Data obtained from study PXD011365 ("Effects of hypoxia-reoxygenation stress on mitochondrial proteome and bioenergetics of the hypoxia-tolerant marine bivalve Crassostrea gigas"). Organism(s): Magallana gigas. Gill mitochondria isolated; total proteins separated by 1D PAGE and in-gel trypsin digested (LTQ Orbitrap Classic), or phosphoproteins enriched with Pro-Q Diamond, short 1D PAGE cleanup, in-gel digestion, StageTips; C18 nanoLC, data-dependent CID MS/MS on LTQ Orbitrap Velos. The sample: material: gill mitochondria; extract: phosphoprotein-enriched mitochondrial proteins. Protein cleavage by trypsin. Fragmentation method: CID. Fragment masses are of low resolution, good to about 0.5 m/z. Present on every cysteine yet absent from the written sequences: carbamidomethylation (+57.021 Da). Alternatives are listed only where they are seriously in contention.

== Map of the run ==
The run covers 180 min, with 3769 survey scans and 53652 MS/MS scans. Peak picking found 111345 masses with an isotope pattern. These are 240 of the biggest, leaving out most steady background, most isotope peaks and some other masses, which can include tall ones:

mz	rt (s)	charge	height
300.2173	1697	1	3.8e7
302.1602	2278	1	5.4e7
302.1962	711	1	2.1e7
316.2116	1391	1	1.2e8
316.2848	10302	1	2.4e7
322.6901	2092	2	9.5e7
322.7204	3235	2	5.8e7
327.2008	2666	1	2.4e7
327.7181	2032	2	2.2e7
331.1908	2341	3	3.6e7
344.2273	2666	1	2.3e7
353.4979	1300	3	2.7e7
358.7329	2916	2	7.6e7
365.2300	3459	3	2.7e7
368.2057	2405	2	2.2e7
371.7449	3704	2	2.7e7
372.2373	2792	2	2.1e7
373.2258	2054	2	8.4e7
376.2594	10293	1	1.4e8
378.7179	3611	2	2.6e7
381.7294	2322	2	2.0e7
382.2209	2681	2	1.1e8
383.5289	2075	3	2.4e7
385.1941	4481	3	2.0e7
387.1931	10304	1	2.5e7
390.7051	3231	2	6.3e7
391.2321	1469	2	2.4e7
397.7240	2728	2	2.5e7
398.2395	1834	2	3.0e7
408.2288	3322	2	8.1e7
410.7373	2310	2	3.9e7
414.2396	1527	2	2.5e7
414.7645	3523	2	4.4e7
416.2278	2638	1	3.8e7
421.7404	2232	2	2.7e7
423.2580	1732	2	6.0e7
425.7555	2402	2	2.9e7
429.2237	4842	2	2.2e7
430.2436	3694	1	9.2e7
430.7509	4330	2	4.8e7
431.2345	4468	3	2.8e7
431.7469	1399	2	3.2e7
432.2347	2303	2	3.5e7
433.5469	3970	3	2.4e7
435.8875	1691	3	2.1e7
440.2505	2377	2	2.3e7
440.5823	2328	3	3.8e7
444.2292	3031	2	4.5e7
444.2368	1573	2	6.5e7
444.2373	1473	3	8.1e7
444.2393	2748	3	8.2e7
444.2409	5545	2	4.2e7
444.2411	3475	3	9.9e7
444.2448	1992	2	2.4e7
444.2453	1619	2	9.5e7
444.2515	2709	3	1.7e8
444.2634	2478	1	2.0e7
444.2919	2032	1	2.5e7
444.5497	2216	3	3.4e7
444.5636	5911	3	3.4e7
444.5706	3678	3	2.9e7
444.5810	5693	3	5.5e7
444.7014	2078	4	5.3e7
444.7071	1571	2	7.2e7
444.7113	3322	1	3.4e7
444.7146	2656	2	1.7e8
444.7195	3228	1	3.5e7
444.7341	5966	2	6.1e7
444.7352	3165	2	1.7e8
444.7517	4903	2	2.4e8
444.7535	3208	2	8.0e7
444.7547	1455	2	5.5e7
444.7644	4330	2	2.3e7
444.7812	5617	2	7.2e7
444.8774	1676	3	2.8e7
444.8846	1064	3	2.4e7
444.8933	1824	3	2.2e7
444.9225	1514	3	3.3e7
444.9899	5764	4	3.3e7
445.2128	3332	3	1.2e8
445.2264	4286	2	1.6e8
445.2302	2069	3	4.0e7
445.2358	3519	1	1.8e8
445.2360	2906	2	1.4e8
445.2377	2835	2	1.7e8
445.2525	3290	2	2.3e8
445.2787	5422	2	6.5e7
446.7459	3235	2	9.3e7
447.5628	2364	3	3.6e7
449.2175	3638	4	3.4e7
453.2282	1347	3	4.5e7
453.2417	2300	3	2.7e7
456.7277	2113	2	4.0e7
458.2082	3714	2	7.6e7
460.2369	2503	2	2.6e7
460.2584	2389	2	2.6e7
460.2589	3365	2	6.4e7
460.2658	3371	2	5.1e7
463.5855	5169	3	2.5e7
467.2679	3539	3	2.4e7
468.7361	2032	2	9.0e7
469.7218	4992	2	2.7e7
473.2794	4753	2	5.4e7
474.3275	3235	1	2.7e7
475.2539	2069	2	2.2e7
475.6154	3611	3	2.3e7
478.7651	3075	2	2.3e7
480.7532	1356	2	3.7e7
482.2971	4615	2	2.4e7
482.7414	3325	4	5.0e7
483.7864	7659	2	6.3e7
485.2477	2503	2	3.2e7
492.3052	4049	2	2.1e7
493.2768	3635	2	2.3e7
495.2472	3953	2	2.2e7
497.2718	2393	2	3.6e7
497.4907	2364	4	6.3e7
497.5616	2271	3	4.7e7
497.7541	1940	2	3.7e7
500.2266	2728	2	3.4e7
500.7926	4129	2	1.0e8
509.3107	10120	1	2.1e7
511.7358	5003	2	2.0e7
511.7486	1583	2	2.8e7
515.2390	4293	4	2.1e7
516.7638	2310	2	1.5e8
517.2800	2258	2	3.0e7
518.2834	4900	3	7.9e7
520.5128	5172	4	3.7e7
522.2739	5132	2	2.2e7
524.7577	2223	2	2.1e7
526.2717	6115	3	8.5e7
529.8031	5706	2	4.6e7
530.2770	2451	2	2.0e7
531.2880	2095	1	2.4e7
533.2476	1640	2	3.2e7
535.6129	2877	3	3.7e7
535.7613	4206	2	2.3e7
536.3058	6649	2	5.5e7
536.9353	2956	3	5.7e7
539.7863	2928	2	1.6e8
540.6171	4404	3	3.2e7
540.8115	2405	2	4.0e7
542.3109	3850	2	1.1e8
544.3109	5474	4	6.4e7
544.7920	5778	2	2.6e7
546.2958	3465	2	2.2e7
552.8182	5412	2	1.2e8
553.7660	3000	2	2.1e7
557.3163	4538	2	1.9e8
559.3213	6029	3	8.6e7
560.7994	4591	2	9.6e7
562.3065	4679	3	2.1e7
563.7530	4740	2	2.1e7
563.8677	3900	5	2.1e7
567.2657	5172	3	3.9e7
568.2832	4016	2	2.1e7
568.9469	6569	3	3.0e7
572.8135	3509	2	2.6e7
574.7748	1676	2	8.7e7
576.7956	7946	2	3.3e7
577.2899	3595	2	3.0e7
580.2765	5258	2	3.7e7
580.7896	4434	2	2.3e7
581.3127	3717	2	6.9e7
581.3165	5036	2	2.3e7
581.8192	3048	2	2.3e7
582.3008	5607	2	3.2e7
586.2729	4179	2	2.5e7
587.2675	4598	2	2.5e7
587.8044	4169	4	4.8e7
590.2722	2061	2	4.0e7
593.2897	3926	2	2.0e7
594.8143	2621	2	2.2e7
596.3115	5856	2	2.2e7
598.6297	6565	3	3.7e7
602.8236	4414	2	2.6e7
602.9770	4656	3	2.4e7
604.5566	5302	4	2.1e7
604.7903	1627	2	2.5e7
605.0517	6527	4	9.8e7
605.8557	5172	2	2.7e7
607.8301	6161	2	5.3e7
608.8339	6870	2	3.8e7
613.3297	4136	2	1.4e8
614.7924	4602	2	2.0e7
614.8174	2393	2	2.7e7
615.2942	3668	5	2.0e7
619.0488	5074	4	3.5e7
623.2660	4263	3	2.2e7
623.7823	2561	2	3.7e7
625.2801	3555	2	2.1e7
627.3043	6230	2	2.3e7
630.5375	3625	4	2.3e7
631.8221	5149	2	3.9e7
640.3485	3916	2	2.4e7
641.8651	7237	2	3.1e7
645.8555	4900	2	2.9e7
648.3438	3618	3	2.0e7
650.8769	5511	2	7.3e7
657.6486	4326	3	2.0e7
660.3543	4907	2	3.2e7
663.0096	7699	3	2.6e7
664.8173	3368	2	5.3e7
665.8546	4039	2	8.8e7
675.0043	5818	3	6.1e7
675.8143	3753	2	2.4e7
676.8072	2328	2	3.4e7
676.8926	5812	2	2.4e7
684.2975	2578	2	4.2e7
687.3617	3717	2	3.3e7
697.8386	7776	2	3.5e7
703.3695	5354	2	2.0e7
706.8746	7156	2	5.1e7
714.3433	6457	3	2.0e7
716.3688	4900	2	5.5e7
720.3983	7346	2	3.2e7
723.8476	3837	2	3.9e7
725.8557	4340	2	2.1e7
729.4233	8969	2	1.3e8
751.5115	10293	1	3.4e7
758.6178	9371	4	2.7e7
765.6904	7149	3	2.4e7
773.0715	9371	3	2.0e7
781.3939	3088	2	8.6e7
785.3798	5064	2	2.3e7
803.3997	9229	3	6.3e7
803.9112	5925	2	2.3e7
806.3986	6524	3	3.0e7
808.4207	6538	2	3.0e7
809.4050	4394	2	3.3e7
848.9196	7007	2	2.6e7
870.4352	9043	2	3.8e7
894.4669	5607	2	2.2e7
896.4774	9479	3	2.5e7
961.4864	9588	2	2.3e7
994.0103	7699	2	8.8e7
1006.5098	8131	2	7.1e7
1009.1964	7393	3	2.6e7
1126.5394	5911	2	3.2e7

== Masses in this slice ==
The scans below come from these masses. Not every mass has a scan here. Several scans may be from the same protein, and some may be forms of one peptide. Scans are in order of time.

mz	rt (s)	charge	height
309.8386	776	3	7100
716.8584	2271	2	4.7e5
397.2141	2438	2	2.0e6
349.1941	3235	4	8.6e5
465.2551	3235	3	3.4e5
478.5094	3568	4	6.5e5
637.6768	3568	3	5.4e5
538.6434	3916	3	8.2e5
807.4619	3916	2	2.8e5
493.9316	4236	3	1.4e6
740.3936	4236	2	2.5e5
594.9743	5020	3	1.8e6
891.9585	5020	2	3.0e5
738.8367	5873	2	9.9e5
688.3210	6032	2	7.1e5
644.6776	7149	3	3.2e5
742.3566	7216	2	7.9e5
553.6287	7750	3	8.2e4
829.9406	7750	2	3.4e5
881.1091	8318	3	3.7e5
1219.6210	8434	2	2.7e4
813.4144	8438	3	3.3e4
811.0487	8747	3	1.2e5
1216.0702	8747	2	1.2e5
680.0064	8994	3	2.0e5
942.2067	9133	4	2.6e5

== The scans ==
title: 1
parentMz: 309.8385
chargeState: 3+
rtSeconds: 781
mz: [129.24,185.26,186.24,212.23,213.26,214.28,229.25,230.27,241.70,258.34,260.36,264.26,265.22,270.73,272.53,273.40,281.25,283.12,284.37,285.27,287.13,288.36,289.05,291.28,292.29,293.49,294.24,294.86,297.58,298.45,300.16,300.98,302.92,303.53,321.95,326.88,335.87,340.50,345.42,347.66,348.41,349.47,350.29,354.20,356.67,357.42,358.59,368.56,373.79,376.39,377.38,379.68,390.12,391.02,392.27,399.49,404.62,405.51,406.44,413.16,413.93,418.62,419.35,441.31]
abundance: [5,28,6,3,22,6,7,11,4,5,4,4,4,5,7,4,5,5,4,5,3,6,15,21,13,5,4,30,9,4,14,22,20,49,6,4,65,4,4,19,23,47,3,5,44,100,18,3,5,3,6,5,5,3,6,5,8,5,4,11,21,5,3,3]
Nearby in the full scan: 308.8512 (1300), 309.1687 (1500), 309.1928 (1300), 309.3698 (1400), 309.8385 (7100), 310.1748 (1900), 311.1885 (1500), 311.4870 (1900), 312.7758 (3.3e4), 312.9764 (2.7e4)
Annotated peaks: none
Top hit: no peptide assigned

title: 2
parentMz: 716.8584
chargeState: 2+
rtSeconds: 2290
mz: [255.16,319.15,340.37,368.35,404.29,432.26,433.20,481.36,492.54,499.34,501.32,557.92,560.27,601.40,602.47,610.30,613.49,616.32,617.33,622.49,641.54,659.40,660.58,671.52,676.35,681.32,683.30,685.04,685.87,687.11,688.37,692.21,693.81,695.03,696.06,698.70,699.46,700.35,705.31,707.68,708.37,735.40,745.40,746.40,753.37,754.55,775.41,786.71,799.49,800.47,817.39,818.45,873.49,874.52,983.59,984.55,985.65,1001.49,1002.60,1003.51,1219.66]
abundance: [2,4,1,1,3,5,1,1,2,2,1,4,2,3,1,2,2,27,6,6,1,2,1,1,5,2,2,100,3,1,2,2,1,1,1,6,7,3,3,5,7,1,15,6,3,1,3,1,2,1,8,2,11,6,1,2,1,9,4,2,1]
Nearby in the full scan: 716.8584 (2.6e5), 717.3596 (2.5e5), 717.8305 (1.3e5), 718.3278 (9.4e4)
Annotated peaks:
616.32	y6
745.40	y7 +E
873.49	y8 +K
557.92	y10(2+) +IQ
622.49	y11(2+) +E
319.15	b2 +(+42.01)-M(+15.99)E
560.27	b4 +IQ
817.39	b6 +KE
613.49	y11-H2O(2+)
404.29	a3
1001.49	b8 or y9
617.33	y6 13C
746.40	y7 13C
818.45	b6 13C
874.52	y8 13C
Top hit: (+42.01)-M(+15.99)EIQKEPSGVTR
ID confidence: high

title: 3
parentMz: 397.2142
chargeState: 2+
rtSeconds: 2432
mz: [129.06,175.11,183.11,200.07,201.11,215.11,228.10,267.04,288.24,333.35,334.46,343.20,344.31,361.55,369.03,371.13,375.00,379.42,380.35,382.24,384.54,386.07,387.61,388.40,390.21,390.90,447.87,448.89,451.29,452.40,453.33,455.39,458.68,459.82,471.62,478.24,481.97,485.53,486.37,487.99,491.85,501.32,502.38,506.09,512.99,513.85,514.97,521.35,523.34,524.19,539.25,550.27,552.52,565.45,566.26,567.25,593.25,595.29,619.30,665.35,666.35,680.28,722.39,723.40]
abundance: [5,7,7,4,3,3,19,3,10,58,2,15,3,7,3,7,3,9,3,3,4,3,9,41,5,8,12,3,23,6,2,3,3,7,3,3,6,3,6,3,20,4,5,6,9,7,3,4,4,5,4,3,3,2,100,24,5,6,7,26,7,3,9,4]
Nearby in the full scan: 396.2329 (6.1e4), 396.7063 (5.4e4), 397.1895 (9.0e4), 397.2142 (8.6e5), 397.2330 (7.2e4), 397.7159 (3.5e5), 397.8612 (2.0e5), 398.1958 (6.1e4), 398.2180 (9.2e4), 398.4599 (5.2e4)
Annotated peaks:
175.11	y1 +R
288.24	y2 +I
451.29	y3 +Y
566.26	y4 +D
665.35	y5 +V
333.35	y5(2+)
722.39	y6 +G
129.06	b2 +AG
228.10	b3 +V
343.20	b4 +D
619.30	b6 +YI
200.07	a3
388.40	parent-H2O(2+)
452.40	y3 13C
567.25	y4 13C
666.35	y5 13C
723.40	y6 13C
Top hit: AGVDYIR
ID confidence: high

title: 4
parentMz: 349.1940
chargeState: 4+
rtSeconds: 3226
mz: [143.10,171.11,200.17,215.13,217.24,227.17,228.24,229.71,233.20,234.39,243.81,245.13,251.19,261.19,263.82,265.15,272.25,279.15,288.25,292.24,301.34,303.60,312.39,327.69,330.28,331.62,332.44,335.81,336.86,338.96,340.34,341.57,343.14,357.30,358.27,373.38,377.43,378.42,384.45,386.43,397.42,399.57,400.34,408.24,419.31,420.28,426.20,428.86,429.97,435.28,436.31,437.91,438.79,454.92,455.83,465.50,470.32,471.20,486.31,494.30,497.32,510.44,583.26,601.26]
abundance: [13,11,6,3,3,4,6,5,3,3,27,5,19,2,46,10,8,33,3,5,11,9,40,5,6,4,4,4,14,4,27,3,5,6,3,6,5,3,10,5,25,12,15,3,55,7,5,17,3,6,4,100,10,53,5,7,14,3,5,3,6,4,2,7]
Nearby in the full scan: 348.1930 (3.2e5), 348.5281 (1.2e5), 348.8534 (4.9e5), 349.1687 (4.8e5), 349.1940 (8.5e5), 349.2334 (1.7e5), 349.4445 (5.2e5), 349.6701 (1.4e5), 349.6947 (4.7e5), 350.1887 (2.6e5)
Annotated peaks:
263.82	y4(2+)
312.39	y5(2+) +P
397.42	y7(2+) +VA
454.92	y8(2+) +D
384.45	y10(3+) +LE
357.30	b3 +SRL
486.31	b4 +E
243.81	b4(2+)
601.26	b5 +D
301.34	b5(2+)
Top hit: SRLEDVAPHLTR
ID confidence: high

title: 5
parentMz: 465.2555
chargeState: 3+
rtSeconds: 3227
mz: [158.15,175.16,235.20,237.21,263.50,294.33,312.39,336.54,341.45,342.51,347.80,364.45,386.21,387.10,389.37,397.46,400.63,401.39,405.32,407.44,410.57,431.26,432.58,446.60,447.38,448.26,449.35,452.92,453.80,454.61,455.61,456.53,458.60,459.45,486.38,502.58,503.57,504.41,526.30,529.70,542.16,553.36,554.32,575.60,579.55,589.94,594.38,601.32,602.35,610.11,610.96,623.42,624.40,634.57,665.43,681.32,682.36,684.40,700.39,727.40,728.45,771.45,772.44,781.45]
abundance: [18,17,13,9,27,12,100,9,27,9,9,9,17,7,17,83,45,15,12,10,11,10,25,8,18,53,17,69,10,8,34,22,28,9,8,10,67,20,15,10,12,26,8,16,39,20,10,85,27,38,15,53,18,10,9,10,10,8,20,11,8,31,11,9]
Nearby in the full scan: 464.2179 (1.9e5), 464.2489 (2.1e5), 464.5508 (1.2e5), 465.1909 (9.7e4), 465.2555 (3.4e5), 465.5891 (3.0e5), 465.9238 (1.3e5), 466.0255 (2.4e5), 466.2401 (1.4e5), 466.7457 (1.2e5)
The same neutral mass as scan 4, in a different charge state and at about the same time. Shared peaks include that scan's b4, b5, y5(2+) and y7(2+).
Annotated peaks:
175.16	y1 +R
389.37	y3 +LT
526.30	y4 +H
623.42	y5 +P
312.39	y5(2+)
347.80	y6(2+) +A
397.46	y7(2+) +V
486.38	b4
601.32	b5 +D
700.39	b6 +V
771.45	b7 +A
386.21	b7(2+)
503.57	b9(2+) +PH
610.11	b11(2+) +LT
158.15	y1-NH3
602.35	b5 13C
624.40	y5 13C
772.44	b7 13C
Top hit: SRLEDVAPHLTR
ID confidence: high

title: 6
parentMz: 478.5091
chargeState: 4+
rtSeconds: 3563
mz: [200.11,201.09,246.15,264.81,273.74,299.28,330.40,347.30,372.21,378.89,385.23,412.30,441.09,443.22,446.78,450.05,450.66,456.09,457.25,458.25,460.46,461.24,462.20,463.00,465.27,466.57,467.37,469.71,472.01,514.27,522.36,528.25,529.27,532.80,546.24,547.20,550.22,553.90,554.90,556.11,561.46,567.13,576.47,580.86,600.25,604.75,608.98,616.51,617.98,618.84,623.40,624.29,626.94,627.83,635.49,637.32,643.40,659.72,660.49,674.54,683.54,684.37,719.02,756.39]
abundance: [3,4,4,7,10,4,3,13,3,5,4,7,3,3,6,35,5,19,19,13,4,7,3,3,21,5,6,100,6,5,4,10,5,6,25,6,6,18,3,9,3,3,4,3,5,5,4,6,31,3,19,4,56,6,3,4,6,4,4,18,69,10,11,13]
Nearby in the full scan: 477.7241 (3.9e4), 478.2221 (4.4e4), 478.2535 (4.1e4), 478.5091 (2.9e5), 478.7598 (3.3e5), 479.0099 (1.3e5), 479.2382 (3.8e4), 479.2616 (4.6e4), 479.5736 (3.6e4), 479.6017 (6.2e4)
Annotated peaks:
246.15	y2 +AR
347.30	y3 +T
546.24	y5 +AQ
273.74	y5(2+)
643.40	b6
626.94	b12(2+)
683.54	b13(2+) +I
456.09	b13(3+)
719.02	b14(2+) +A
556.11	b16(3+) +QT
528.25	y5-H2O
617.98	b12-H2O(2+)
674.54	b13-H2O(2+)
547.20	y5 13C
Top hit: KDSQAIHNAVSTIAQTAR
ID confidence: fairly high

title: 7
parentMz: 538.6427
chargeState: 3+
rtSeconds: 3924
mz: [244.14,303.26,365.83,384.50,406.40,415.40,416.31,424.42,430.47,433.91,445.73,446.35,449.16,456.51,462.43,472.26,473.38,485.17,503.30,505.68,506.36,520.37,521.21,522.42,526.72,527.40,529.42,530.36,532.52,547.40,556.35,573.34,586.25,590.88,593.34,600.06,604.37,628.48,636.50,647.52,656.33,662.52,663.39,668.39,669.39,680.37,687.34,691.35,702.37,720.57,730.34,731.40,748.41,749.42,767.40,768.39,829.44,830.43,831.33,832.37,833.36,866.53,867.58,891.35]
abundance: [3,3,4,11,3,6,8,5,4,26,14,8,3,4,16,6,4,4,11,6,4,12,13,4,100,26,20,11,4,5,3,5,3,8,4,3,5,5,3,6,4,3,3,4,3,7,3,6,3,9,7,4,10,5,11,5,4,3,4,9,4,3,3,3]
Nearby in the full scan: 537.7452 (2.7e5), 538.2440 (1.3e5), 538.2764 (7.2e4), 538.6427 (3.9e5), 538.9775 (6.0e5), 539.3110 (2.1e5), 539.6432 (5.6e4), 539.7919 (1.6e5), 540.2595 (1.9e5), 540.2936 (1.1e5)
Annotated peaks:
303.26	y2 +QR
416.31	y3 +L
503.30	y4 +S
604.37	y5 +T
691.35	y6 +S
748.41	y7 +G
668.39	b6
767.40	b7 +V
384.50	b7(2+)
866.53	b8 +V
433.91	b8(2+)
462.43	b9(2+) +G
556.35	b11(2+) +ST
720.57	b14(2+) +SLQ
768.39	b7 13C
Top hit: ALRPMVVVGSTSLQR
ID confidence: high

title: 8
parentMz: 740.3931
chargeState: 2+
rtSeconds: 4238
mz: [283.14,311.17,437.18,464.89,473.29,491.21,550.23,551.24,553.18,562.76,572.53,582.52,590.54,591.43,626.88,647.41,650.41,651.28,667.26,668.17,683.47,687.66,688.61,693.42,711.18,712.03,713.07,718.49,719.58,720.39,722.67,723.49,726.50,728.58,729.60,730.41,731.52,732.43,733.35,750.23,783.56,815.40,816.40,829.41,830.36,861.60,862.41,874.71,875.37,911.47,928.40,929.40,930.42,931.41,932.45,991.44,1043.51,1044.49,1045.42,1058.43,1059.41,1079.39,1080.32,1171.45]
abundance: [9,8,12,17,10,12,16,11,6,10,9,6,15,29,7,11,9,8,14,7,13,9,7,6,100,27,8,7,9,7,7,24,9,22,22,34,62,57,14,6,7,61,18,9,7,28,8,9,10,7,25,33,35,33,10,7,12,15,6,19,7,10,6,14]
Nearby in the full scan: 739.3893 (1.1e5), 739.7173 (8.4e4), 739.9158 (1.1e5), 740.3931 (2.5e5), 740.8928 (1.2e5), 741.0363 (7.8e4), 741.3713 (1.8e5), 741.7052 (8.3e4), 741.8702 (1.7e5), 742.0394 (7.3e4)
Annotated peaks:
491.21	y4
730.41	y7 +PAA
829.41	y8 +V
930.42	y9 +T
1043.51	y10 +L
437.18	b4
550.23	b5 +L
750.23	b7 +TV
731.52	parent-H2O(2+)
Top hit: DLAHLTVPAAEQSK
ID confidence: high

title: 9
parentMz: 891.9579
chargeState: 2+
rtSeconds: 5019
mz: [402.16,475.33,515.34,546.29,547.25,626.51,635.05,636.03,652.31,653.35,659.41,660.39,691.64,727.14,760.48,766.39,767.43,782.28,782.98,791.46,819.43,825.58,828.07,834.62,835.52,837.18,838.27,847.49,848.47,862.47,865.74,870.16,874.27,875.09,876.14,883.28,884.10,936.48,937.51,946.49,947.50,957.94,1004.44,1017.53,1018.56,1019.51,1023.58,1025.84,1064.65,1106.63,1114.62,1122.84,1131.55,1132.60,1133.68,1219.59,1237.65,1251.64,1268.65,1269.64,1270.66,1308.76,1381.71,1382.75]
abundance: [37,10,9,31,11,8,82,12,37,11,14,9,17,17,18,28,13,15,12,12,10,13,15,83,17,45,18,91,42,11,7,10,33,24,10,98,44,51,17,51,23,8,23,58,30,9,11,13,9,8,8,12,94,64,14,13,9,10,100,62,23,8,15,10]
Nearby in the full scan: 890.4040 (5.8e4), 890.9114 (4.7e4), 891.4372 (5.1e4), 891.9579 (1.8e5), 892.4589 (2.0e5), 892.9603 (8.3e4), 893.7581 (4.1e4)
Annotated peaks:
475.33	y4
546.29	y5 +A
659.41	y6 +I
760.48	y7 +T
847.49	y8 +S
946.49	y9 +V
1017.53	y10 +A
1131.55	y11 +N
1268.65	y12 +H
635.05	y12(2+)
1381.71	y13 +I
691.64	y13(2+)
727.14	y14(2+) +A
834.62	y16(2+) +SQ
402.16	b4
515.34	b5 +I
652.31	b6 +H
766.39	b7 +N
936.48	b9 +AV
1023.58	b10 +S
1237.65	b12 +TI
1308.76	b13 +A
1114.62	y11-NH3
1251.64	y12-NH3
819.43	b8-H2O
1219.59	b12-H2O
883.28	parent-H2O(2+)
547.25	y5 13C
653.35	b6 13C
767.43	b7 13C
848.47	y8 13C
937.51	b9 13C
947.50	y9 13C
1018.56	y10 13C
1132.60	y11 13C
1269.64	y12 13C
1382.75	y13 13C
Top hit: DSQAIHNAVSTIAQTAR
ID confidence: high

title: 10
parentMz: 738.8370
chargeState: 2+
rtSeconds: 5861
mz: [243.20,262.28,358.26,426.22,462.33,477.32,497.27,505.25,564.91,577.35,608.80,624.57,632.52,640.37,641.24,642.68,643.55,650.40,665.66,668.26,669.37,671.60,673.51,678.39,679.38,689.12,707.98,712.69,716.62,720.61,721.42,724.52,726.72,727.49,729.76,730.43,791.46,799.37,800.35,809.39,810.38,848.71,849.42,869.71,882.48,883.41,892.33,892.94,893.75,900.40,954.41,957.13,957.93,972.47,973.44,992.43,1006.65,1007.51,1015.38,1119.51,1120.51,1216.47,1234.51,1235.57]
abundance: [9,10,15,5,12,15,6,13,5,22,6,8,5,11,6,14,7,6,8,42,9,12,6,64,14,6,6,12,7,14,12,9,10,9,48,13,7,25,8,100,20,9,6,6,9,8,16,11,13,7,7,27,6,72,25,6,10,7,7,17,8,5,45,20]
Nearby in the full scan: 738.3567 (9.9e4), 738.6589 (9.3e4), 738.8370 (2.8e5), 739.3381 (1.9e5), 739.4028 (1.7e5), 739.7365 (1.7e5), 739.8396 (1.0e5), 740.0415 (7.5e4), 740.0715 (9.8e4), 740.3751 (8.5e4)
Annotated peaks:
262.28	y2 +SR
462.33	y4 +SI
577.35	y5 +D
678.39	y6 +T
809.39	y7 +M
972.47	y8 +Y
1119.51	y9 +F
1234.51	y10 +D
243.20	b2 +LE
505.25	b4 +DF
668.26	b5 +Y
799.37	b6 +M
900.40	b7 +T
1015.38	b8 +D
791.46	y7-H2O
954.41	y8-H2O
1216.47	y10-H2O
608.80	y10-H2O(2+)
650.40	b5-H2O
882.48	b7-H2O
477.32	a4
640.37	a5
358.26	b3 or y3-NH3
729.76	parent-H2O(2+)
669.37	b5 13C
679.38	y6 13C
800.35	b6 13C
810.38	y7 13C
973.44	y8 13C
1120.51	y9 13C
1235.57	y10 13C
Top hit: LEDFYMTDSISR
ID confidence: high

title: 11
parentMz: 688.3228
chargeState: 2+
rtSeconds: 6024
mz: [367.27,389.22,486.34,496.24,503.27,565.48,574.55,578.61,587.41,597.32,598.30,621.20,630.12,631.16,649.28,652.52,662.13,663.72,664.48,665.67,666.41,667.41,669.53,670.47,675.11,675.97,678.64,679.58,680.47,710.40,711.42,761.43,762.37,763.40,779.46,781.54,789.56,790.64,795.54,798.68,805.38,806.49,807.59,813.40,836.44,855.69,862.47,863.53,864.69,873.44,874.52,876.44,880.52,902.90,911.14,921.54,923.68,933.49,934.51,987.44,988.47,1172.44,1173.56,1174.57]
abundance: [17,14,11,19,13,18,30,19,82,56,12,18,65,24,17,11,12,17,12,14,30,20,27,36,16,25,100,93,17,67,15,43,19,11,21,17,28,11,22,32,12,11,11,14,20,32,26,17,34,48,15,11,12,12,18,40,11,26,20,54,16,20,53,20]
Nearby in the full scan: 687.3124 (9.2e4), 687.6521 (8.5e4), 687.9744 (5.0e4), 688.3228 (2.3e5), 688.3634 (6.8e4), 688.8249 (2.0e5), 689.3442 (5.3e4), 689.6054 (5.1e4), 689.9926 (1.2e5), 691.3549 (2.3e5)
Annotated peaks:
367.27	y3 +YGK
496.24	y4 +E
597.32	y5 +T
710.40	y6 +I
873.44	y7 +Y
987.44	y8 +N
1173.56	y9 +W
587.41	y9(2+)
389.22	b3 +MAW
503.27	b4 +N
666.41	b5 +Y
779.46	b6 +I
880.52	b7 +T
1172.44	b9 +EY
649.28	b5-NH3
862.47	b7-H2O
598.30	y5 13C
711.42	y6 13C
863.53	b7-H2O 13C
874.52	y7 13C
988.47	y8 13C
1174.57	y9 13C
Top hit: MAWNYITEYGK
ID confidence: high

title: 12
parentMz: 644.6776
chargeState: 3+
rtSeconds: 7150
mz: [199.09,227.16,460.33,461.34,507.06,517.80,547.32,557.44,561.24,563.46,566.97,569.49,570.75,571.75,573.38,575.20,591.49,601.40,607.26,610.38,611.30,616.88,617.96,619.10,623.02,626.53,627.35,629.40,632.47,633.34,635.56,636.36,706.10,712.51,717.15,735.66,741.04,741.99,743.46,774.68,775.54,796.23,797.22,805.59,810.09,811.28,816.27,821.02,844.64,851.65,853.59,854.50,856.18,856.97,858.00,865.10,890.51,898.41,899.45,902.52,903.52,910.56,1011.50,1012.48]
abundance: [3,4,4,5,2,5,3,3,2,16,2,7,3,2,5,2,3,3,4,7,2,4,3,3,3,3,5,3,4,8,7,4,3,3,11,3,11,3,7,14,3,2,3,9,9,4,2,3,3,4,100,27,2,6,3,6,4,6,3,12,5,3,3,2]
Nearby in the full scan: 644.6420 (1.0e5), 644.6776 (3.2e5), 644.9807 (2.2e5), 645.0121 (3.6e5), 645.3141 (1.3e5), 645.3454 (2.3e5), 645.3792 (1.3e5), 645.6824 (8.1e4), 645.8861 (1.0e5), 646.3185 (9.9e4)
Annotated peaks:
805.59	y6
566.97	y9(2+) +IDV
717.15	y12(2+) +GNE
774.68	y13(2+) +D
810.09	y14(2+) +A
853.59	y15(2+) +S
227.16	b2 +LL
557.44	b6
563.46	y15-H2O(3+)
Top hit: LLSADGNEIDVLFVDRR
ID confidence: fairly high

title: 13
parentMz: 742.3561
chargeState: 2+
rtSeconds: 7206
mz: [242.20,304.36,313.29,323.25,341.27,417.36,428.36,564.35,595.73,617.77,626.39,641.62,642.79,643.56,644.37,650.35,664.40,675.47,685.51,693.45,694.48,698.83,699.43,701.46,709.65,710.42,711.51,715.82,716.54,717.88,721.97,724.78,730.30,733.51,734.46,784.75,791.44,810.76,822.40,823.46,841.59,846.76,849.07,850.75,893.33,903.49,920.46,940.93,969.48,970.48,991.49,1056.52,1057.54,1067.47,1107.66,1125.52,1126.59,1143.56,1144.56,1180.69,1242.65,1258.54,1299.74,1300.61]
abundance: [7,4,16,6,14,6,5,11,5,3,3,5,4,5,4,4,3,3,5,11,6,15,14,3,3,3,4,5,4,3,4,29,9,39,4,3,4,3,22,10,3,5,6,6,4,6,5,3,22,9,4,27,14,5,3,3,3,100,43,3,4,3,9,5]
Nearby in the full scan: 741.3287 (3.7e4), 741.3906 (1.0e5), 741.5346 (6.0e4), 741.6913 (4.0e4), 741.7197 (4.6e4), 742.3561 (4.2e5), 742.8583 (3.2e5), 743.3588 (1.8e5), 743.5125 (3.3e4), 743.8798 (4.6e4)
Annotated peaks:
304.36	y2 +ER
417.36	y3 +L
564.35	y4 +F
693.45	y5 +E
822.40	y6 +E
969.48	y7 +F
1056.52	y8 +S
1143.56	y9 +S
1242.65	y10 +V
1299.74	y11 +G
650.35	y11(2+)
698.83	y12(2+) +P
242.20	b3 +SPG
341.27	b4 +V
428.36	b5 +S
791.44	b8 +SFE
920.46	b9 +E
1067.47	b10 +F
1180.69	b11 +L
675.47	y5-H2O
1125.52	y9-H2O
323.25	b4-H2O
313.29	a4
733.51	parent-H2O(2+)
694.48	y5 13C
823.46	y6 13C
970.48	y7 13C
1057.54	y8 13C
1144.56	y9 13C
1300.61	y11 13C
Top hit: SPGVSSFEEFLER
ID confidence: high

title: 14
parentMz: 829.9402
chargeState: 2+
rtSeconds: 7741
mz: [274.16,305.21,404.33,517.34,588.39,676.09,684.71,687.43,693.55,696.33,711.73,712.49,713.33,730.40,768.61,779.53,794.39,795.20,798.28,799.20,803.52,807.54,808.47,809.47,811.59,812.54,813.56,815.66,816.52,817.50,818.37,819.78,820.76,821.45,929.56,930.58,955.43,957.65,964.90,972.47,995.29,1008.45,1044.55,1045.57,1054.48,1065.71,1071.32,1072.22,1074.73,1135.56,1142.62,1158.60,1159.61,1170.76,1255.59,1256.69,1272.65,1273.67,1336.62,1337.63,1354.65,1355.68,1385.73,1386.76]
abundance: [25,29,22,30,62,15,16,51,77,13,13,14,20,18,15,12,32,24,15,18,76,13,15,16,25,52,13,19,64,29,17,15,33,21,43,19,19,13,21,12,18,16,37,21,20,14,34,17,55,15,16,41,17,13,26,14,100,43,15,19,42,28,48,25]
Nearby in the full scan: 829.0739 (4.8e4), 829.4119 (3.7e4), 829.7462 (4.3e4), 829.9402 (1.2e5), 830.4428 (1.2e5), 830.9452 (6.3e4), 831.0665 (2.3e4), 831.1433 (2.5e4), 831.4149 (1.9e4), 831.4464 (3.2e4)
Annotated peaks:
305.21	y3 +GTK
404.33	y4 +V
517.34	y5 +L
588.39	y6 +A
687.43	y7 +V
816.52	y8 +E
929.56	y9 +L
1044.55	y10 +D
1158.60	y11 +N
1272.65	y12 +N
1385.73	y13 +I
693.55	y13(2+)
274.16	b2 +SW
730.40	b6
972.47	b8 +LE
1142.62	b10 +VA
1255.59	b11 +L
1354.65	b12 +V
713.33	b6-NH3
955.43	b8-NH3
1054.48	b9-NH3
1336.62	b12-H2O
1337.63	b12-NH3
820.76	parent-H2O(2+)
817.50	y8 13C
930.58	y9 13C
1045.57	y10 13C
1159.61	y11 13C
1256.69	b11 13C
1273.67	y12 13C
1355.68	b12 13C
1386.76	y13 13C
Top hit: SWINNDLEVALVGTK
ID confidence: high

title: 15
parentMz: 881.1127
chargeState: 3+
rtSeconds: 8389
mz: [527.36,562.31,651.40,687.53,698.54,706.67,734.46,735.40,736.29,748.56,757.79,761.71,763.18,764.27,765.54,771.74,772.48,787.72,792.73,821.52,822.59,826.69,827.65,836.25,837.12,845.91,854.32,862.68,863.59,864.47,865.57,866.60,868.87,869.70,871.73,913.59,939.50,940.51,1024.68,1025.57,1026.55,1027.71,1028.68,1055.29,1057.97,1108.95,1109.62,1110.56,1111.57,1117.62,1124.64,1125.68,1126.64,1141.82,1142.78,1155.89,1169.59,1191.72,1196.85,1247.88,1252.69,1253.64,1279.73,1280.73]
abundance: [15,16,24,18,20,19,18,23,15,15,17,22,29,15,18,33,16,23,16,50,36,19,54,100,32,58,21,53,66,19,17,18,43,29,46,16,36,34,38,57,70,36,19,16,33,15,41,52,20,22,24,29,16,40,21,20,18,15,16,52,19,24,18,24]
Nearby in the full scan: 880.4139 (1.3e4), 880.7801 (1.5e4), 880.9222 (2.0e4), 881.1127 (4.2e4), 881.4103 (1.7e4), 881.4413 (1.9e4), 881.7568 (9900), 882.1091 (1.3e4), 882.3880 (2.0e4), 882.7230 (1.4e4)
Annotated peaks: none
Top hit: none found

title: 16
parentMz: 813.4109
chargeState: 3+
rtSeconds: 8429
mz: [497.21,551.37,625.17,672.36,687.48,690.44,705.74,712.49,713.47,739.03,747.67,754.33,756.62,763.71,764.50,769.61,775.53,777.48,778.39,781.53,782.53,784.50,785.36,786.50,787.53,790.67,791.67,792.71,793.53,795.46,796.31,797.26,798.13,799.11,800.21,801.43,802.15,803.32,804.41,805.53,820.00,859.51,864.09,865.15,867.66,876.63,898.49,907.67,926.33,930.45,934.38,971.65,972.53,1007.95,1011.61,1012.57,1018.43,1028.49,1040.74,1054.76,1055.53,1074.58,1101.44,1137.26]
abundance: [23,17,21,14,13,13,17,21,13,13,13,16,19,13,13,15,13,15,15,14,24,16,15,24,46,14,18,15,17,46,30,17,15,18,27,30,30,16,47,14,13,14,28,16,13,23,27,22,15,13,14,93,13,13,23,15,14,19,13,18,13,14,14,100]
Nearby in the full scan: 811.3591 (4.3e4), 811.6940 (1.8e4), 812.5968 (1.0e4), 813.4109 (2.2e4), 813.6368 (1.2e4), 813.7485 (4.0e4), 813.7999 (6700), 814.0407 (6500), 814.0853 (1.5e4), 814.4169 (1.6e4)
Annotated peaks:
497.21	y4
625.17	y5 +K
705.74	y13(2+)
820.00	y15(2+) +DL
876.63	y16(2+) +I
1028.49	b10
864.09	b17(2+)
907.67	b18(2+) +S
971.65	b19(2+) +K
1101.44	b21(2+) +PY
1137.26	b22(2+) +A
804.41	b16-H2O(2+)
712.49	y6 or b14-H2O(2+)
926.33	y8 or y17(2+)
Top hit: SELSGNVIDLCPVGALTSKPYAF
ID confidence: high

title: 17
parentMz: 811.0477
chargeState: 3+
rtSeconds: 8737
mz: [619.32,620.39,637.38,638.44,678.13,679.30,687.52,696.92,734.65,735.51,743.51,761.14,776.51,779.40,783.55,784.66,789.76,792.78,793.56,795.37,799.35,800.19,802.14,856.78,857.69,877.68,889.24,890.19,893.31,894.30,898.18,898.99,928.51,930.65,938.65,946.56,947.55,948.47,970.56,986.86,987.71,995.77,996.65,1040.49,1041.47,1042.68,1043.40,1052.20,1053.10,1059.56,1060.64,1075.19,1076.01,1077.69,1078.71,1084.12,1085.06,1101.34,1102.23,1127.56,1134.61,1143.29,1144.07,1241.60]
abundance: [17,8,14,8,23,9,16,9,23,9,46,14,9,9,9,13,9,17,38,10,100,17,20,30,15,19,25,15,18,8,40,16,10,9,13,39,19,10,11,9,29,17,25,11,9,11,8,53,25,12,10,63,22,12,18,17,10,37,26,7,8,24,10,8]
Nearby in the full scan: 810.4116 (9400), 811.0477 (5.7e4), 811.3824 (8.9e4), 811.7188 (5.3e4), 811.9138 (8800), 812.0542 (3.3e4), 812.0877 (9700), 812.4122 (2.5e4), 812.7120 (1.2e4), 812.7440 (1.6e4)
Annotated peaks:
779.40	y7
893.31	y8 +N
1040.49	y9 +F
1127.56	y10 +S
1241.60	y11 +N
743.51	y13(2+) +LM
792.78	y14(2+) +V
898.18	y16(2+) +PL
1084.12	y20(2+)
637.38	b6
946.56	b9 +PLV
1059.56	b10 +L
877.68	b16(2+)
970.56	b18(2+) +DA
1078.71	b20(2+) +DT
1143.29	b21(2+) +E
1075.19	y20-H2O(2+)
619.32	b6-H2O
928.51	b9-H2O
620.39	b6-H2O 13C
638.44	b6 13C
894.30	y8 13C
1060.64	b10 13C
Top hit: TYGTDVPLVLMNSFNTDADTEK
ID confidence: high

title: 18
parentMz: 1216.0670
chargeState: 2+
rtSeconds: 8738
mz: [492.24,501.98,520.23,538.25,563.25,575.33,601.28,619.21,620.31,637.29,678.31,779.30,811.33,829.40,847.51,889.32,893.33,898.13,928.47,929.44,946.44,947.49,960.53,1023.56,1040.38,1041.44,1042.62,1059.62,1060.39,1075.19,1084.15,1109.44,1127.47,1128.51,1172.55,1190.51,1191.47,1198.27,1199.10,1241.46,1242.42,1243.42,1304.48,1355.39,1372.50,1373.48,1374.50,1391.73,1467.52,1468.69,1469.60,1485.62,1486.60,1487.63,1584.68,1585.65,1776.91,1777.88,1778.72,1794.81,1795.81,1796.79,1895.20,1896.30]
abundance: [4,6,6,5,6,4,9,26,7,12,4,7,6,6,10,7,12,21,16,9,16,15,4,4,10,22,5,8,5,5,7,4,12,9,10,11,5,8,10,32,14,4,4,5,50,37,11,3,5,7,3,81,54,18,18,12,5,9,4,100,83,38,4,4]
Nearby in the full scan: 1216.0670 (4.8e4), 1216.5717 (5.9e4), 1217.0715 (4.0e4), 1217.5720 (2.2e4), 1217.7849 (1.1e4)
Same neutral mass as scan 17, at another charge and at about the same time. Recurring here: scan 17's b10, y7, y8, y9, y10, y11, y16(2+) and y20(2+).
Annotated peaks:
492.24	y4
563.25	y5 +A
678.31	y6 +D
779.30	y7 +T
893.33	y8 +N
1040.38	y9 +F
1127.47	y10 +S
1241.46	y11 +N
1372.50	y12 +M
1485.62	y13 +L
1584.68	y14 +V
1794.81	y16 +PL
898.13	y16(2+)
1084.15	y20(2+)
538.25	b5
637.29	b6 +V
847.51	b8 +PL
946.44	b9 +V
1059.62	b10 +L
1190.51	b11 +M
1304.48	b12 +N
1391.73	b13 +S
1109.44	y10-H2O
1467.52	y13-H2O
1468.69	y13-NH3
1776.91	y16-H2O
1777.88	y16-NH3
520.23	b5-H2O
619.21	b6-H2O
829.40	b8-H2O
928.47	b9-H2O
1041.44	b10-H2O
1172.55	b11-H2O
620.31	b6-H2O 13C
929.44	b9-H2O 13C
1042.62	b10-H2O 13C
1128.51	y10 13C
1191.47	b11 13C
1242.42	y11 13C
1373.48	y12 13C
1469.60	y13-NH3 13C
1486.60	y13 13C
1585.65	y14 13C
1778.72	y16-NH3 13C
1795.81	y16 13C
Top hit: TYGTDVPLVLMNSFNTDADTEK
ID confidence: high

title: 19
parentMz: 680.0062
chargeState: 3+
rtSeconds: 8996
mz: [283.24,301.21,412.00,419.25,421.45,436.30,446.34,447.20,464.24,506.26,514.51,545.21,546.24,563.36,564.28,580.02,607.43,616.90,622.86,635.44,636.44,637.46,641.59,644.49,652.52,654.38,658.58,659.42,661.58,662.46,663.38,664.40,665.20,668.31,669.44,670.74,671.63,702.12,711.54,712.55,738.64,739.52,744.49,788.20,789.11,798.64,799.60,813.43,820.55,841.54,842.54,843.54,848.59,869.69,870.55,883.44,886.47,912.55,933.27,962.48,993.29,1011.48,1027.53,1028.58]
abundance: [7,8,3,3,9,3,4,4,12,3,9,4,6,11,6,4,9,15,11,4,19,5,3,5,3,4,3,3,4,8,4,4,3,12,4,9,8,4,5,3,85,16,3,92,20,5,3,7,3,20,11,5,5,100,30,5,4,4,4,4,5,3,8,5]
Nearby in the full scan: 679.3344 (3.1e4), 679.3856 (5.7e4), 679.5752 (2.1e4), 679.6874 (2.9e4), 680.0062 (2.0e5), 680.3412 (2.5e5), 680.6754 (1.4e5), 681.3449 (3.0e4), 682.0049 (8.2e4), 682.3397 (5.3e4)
Annotated peaks:
744.49	y6
841.54	y7 +P
421.45	y7(2+)
1027.53	y8 +W
514.51	y8(2+)
607.43	y10(2+) +SV
738.64	y12(2+) +DF
788.20	y13(2+) +V
869.69	y14(2+) +Y
622.86	y15(3+) +Q
301.21	b3 +N(+0.98)GQ
464.24	b4 +Y
563.36	b5 +V
912.55	b8 +DFS
1011.48	b9 +V
546.24	b5-NH3
842.54	y7 13C
1028.58	y8 13C
Top hit: N(+0.98)GQYVDFSVWPALYLHK
ID confidence: medium
Close rivals: NGQ(+0.98)YVDFSVWPALYLHK, very low

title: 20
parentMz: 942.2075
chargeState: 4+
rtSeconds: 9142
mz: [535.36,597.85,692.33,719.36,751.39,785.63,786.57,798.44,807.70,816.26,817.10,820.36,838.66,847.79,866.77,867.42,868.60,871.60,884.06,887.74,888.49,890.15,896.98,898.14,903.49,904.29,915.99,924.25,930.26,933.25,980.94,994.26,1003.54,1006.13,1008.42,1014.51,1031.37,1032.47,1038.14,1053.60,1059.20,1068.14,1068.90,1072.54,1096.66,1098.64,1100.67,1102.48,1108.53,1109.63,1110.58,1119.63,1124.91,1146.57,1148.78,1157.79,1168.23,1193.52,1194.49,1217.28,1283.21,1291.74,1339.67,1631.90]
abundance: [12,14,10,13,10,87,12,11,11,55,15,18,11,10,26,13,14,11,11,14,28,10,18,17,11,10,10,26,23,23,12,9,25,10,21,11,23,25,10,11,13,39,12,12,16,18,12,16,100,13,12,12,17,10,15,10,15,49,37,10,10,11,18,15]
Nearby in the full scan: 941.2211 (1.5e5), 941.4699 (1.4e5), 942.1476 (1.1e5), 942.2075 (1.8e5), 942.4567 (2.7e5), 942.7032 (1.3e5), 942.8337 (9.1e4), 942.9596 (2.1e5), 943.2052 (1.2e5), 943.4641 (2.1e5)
Annotated peaks:
785.63	y15(2+)
1003.54	y18(2+) +SWY
1068.14	y19(2+) +E
980.94	y26(3+)
1108.53	y30(3+)
816.26	b15(2+)
924.25	b17(2+) +ES
1098.64	b19(2+) +WY
Top hit: ESLLPIATSFNTENIESWYPPGHGDVYQSIANSK as its M+1 isotope
ID confidence: medium
Close rivals: ESLLPIATSFN(+0.98)TENIESWYPPGHGDVYQSIANSK, very low

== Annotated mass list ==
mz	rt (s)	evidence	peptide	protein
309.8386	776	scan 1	not assigned	-
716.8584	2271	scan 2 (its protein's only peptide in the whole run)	(+42.01)-M(+15.99)EIQKEPSGVTR	Bcl-2 Bcl-2 homology region 1-3 domain-containing protein (A0A8W8NCT7) (rests on one peptide)
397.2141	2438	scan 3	AGVDYIR	NADH-ubiquinone oxidoreductase 75 kDa subunit, mitochondrial (A0A8W8M7J7)
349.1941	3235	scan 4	SRLEDVAPHLTR	NADH-ubiquinone oxidoreductase 75 kDa subunit, mitochondrial (A0A8W8M7J7)
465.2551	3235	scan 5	SRLEDVAPHLTR	NADH-ubiquinone oxidoreductase 75 kDa subunit, mitochondrial (A0A8W8M7J7)
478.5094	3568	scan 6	KDSQAIHNAVSTIAQTAR	NADH-ubiquinone oxidoreductase 75 kDa subunit, mitochondrial (A0A8W8M7J7)
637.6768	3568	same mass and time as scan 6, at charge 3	KDSQAIHNAVSTIAQTAR	NADH-ubiquinone oxidoreductase 75 kDa subunit, mitochondrial (A0A8W8M7J7)
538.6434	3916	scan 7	ALRPMVVVGSTSLQR	NADH-ubiquinone oxidoreductase 75 kDa subunit, mitochondrial (A0A8W8M7J7)
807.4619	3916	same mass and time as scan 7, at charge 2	ALRPMVVVGSTSLQR	NADH-ubiquinone oxidoreductase 75 kDa subunit, mitochondrial (A0A8W8M7J7)
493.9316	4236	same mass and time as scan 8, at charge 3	DLAHLTVPAAEQSK	Syntaxin-7 (A0A8W8P4F7)
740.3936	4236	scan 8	DLAHLTVPAAEQSK	Syntaxin-7 (A0A8W8P4F7)
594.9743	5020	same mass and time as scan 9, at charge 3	DSQAIHNAVSTIAQTAR	NADH-ubiquinone oxidoreductase 75 kDa subunit, mitochondrial (A0A8W8M7J7)
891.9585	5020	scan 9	DSQAIHNAVSTIAQTAR	NADH-ubiquinone oxidoreductase 75 kDa subunit, mitochondrial (A0A8W8M7J7)
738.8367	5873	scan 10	LEDFYMTDSISR	NADH-ubiquinone oxidoreductase 75 kDa subunit, mitochondrial (A0A8W8M7J7)
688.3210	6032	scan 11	MAWNYITEYGK	Actinorhodin polyketide dimerase (K1QLL2)
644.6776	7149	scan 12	LLSADGNEIDVLFVDRR	Abhydrolase domain-containing protein 16A (A0A8W8LDK8)
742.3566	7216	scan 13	SPGVSSFEEFLER	Actinorhodin polyketide dimerase (K1QLL2)
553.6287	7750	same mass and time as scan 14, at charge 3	SWINNDLEVALVGTK	NADH-ubiquinone oxidoreductase 75 kDa subunit, mitochondrial (A0A8W8M7J7)
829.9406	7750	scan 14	SWINNDLEVALVGTK	NADH-ubiquinone oxidoreductase 75 kDa subunit, mitochondrial (A0A8W8M7J7)
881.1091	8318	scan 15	not assigned	-
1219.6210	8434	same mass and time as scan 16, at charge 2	SELSGNVIDLCPVGALTSKPYAF	NADH-ubiquinone oxidoreductase 75 kDa subunit, mitochondrial (A0A8W8M7J7)
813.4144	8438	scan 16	SELSGNVIDLCPVGALTSKPYAF	NADH-ubiquinone oxidoreductase 75 kDa subunit, mitochondrial (A0A8W8M7J7)
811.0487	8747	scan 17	TYGTDVPLVLMNSFNTDADTEK	UTP--glucose-1-phosphate uridylyltransferase (A0A8W8ICT5)
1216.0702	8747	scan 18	TYGTDVPLVLMNSFNTDADTEK	UTP--glucose-1-phosphate uridylyltransferase (A0A8W8ICT5)
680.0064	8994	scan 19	N(+0.98)GQYVDFSVWPALYLHK (site uncertain)	Mitochondria-eating protein (A0A8W8KVY6)
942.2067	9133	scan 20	ESLLPIATSFNTENIESWYPPGHGDVYQSIANSK as its M+1 isotope (uncertain)	UTP--glucose-1-phosphate uridylyltransferase (A0A8W8ICT5), if the peptide is right

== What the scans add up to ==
- Scans 3, 4, 5, 6, 7, 9, 10, 14 and 16: 8 peptides of NADH-ubiquinone oxidoreductase 75 kDa subunit, mitochondrial (A0A8W8M7J7, Magallana gigas). These scans cover residues 222-244, 427-441, 475-507, 538-544, 650-661 and 697-708 of its 729 residues.
- Scans 11 and 13: 2 peptides of Actinorhodin polyketide dimerase (CGI_10026055, K1QLL2, Magallana gigas). These scans cover residues 155-165 and 210-222 of its 260 residues.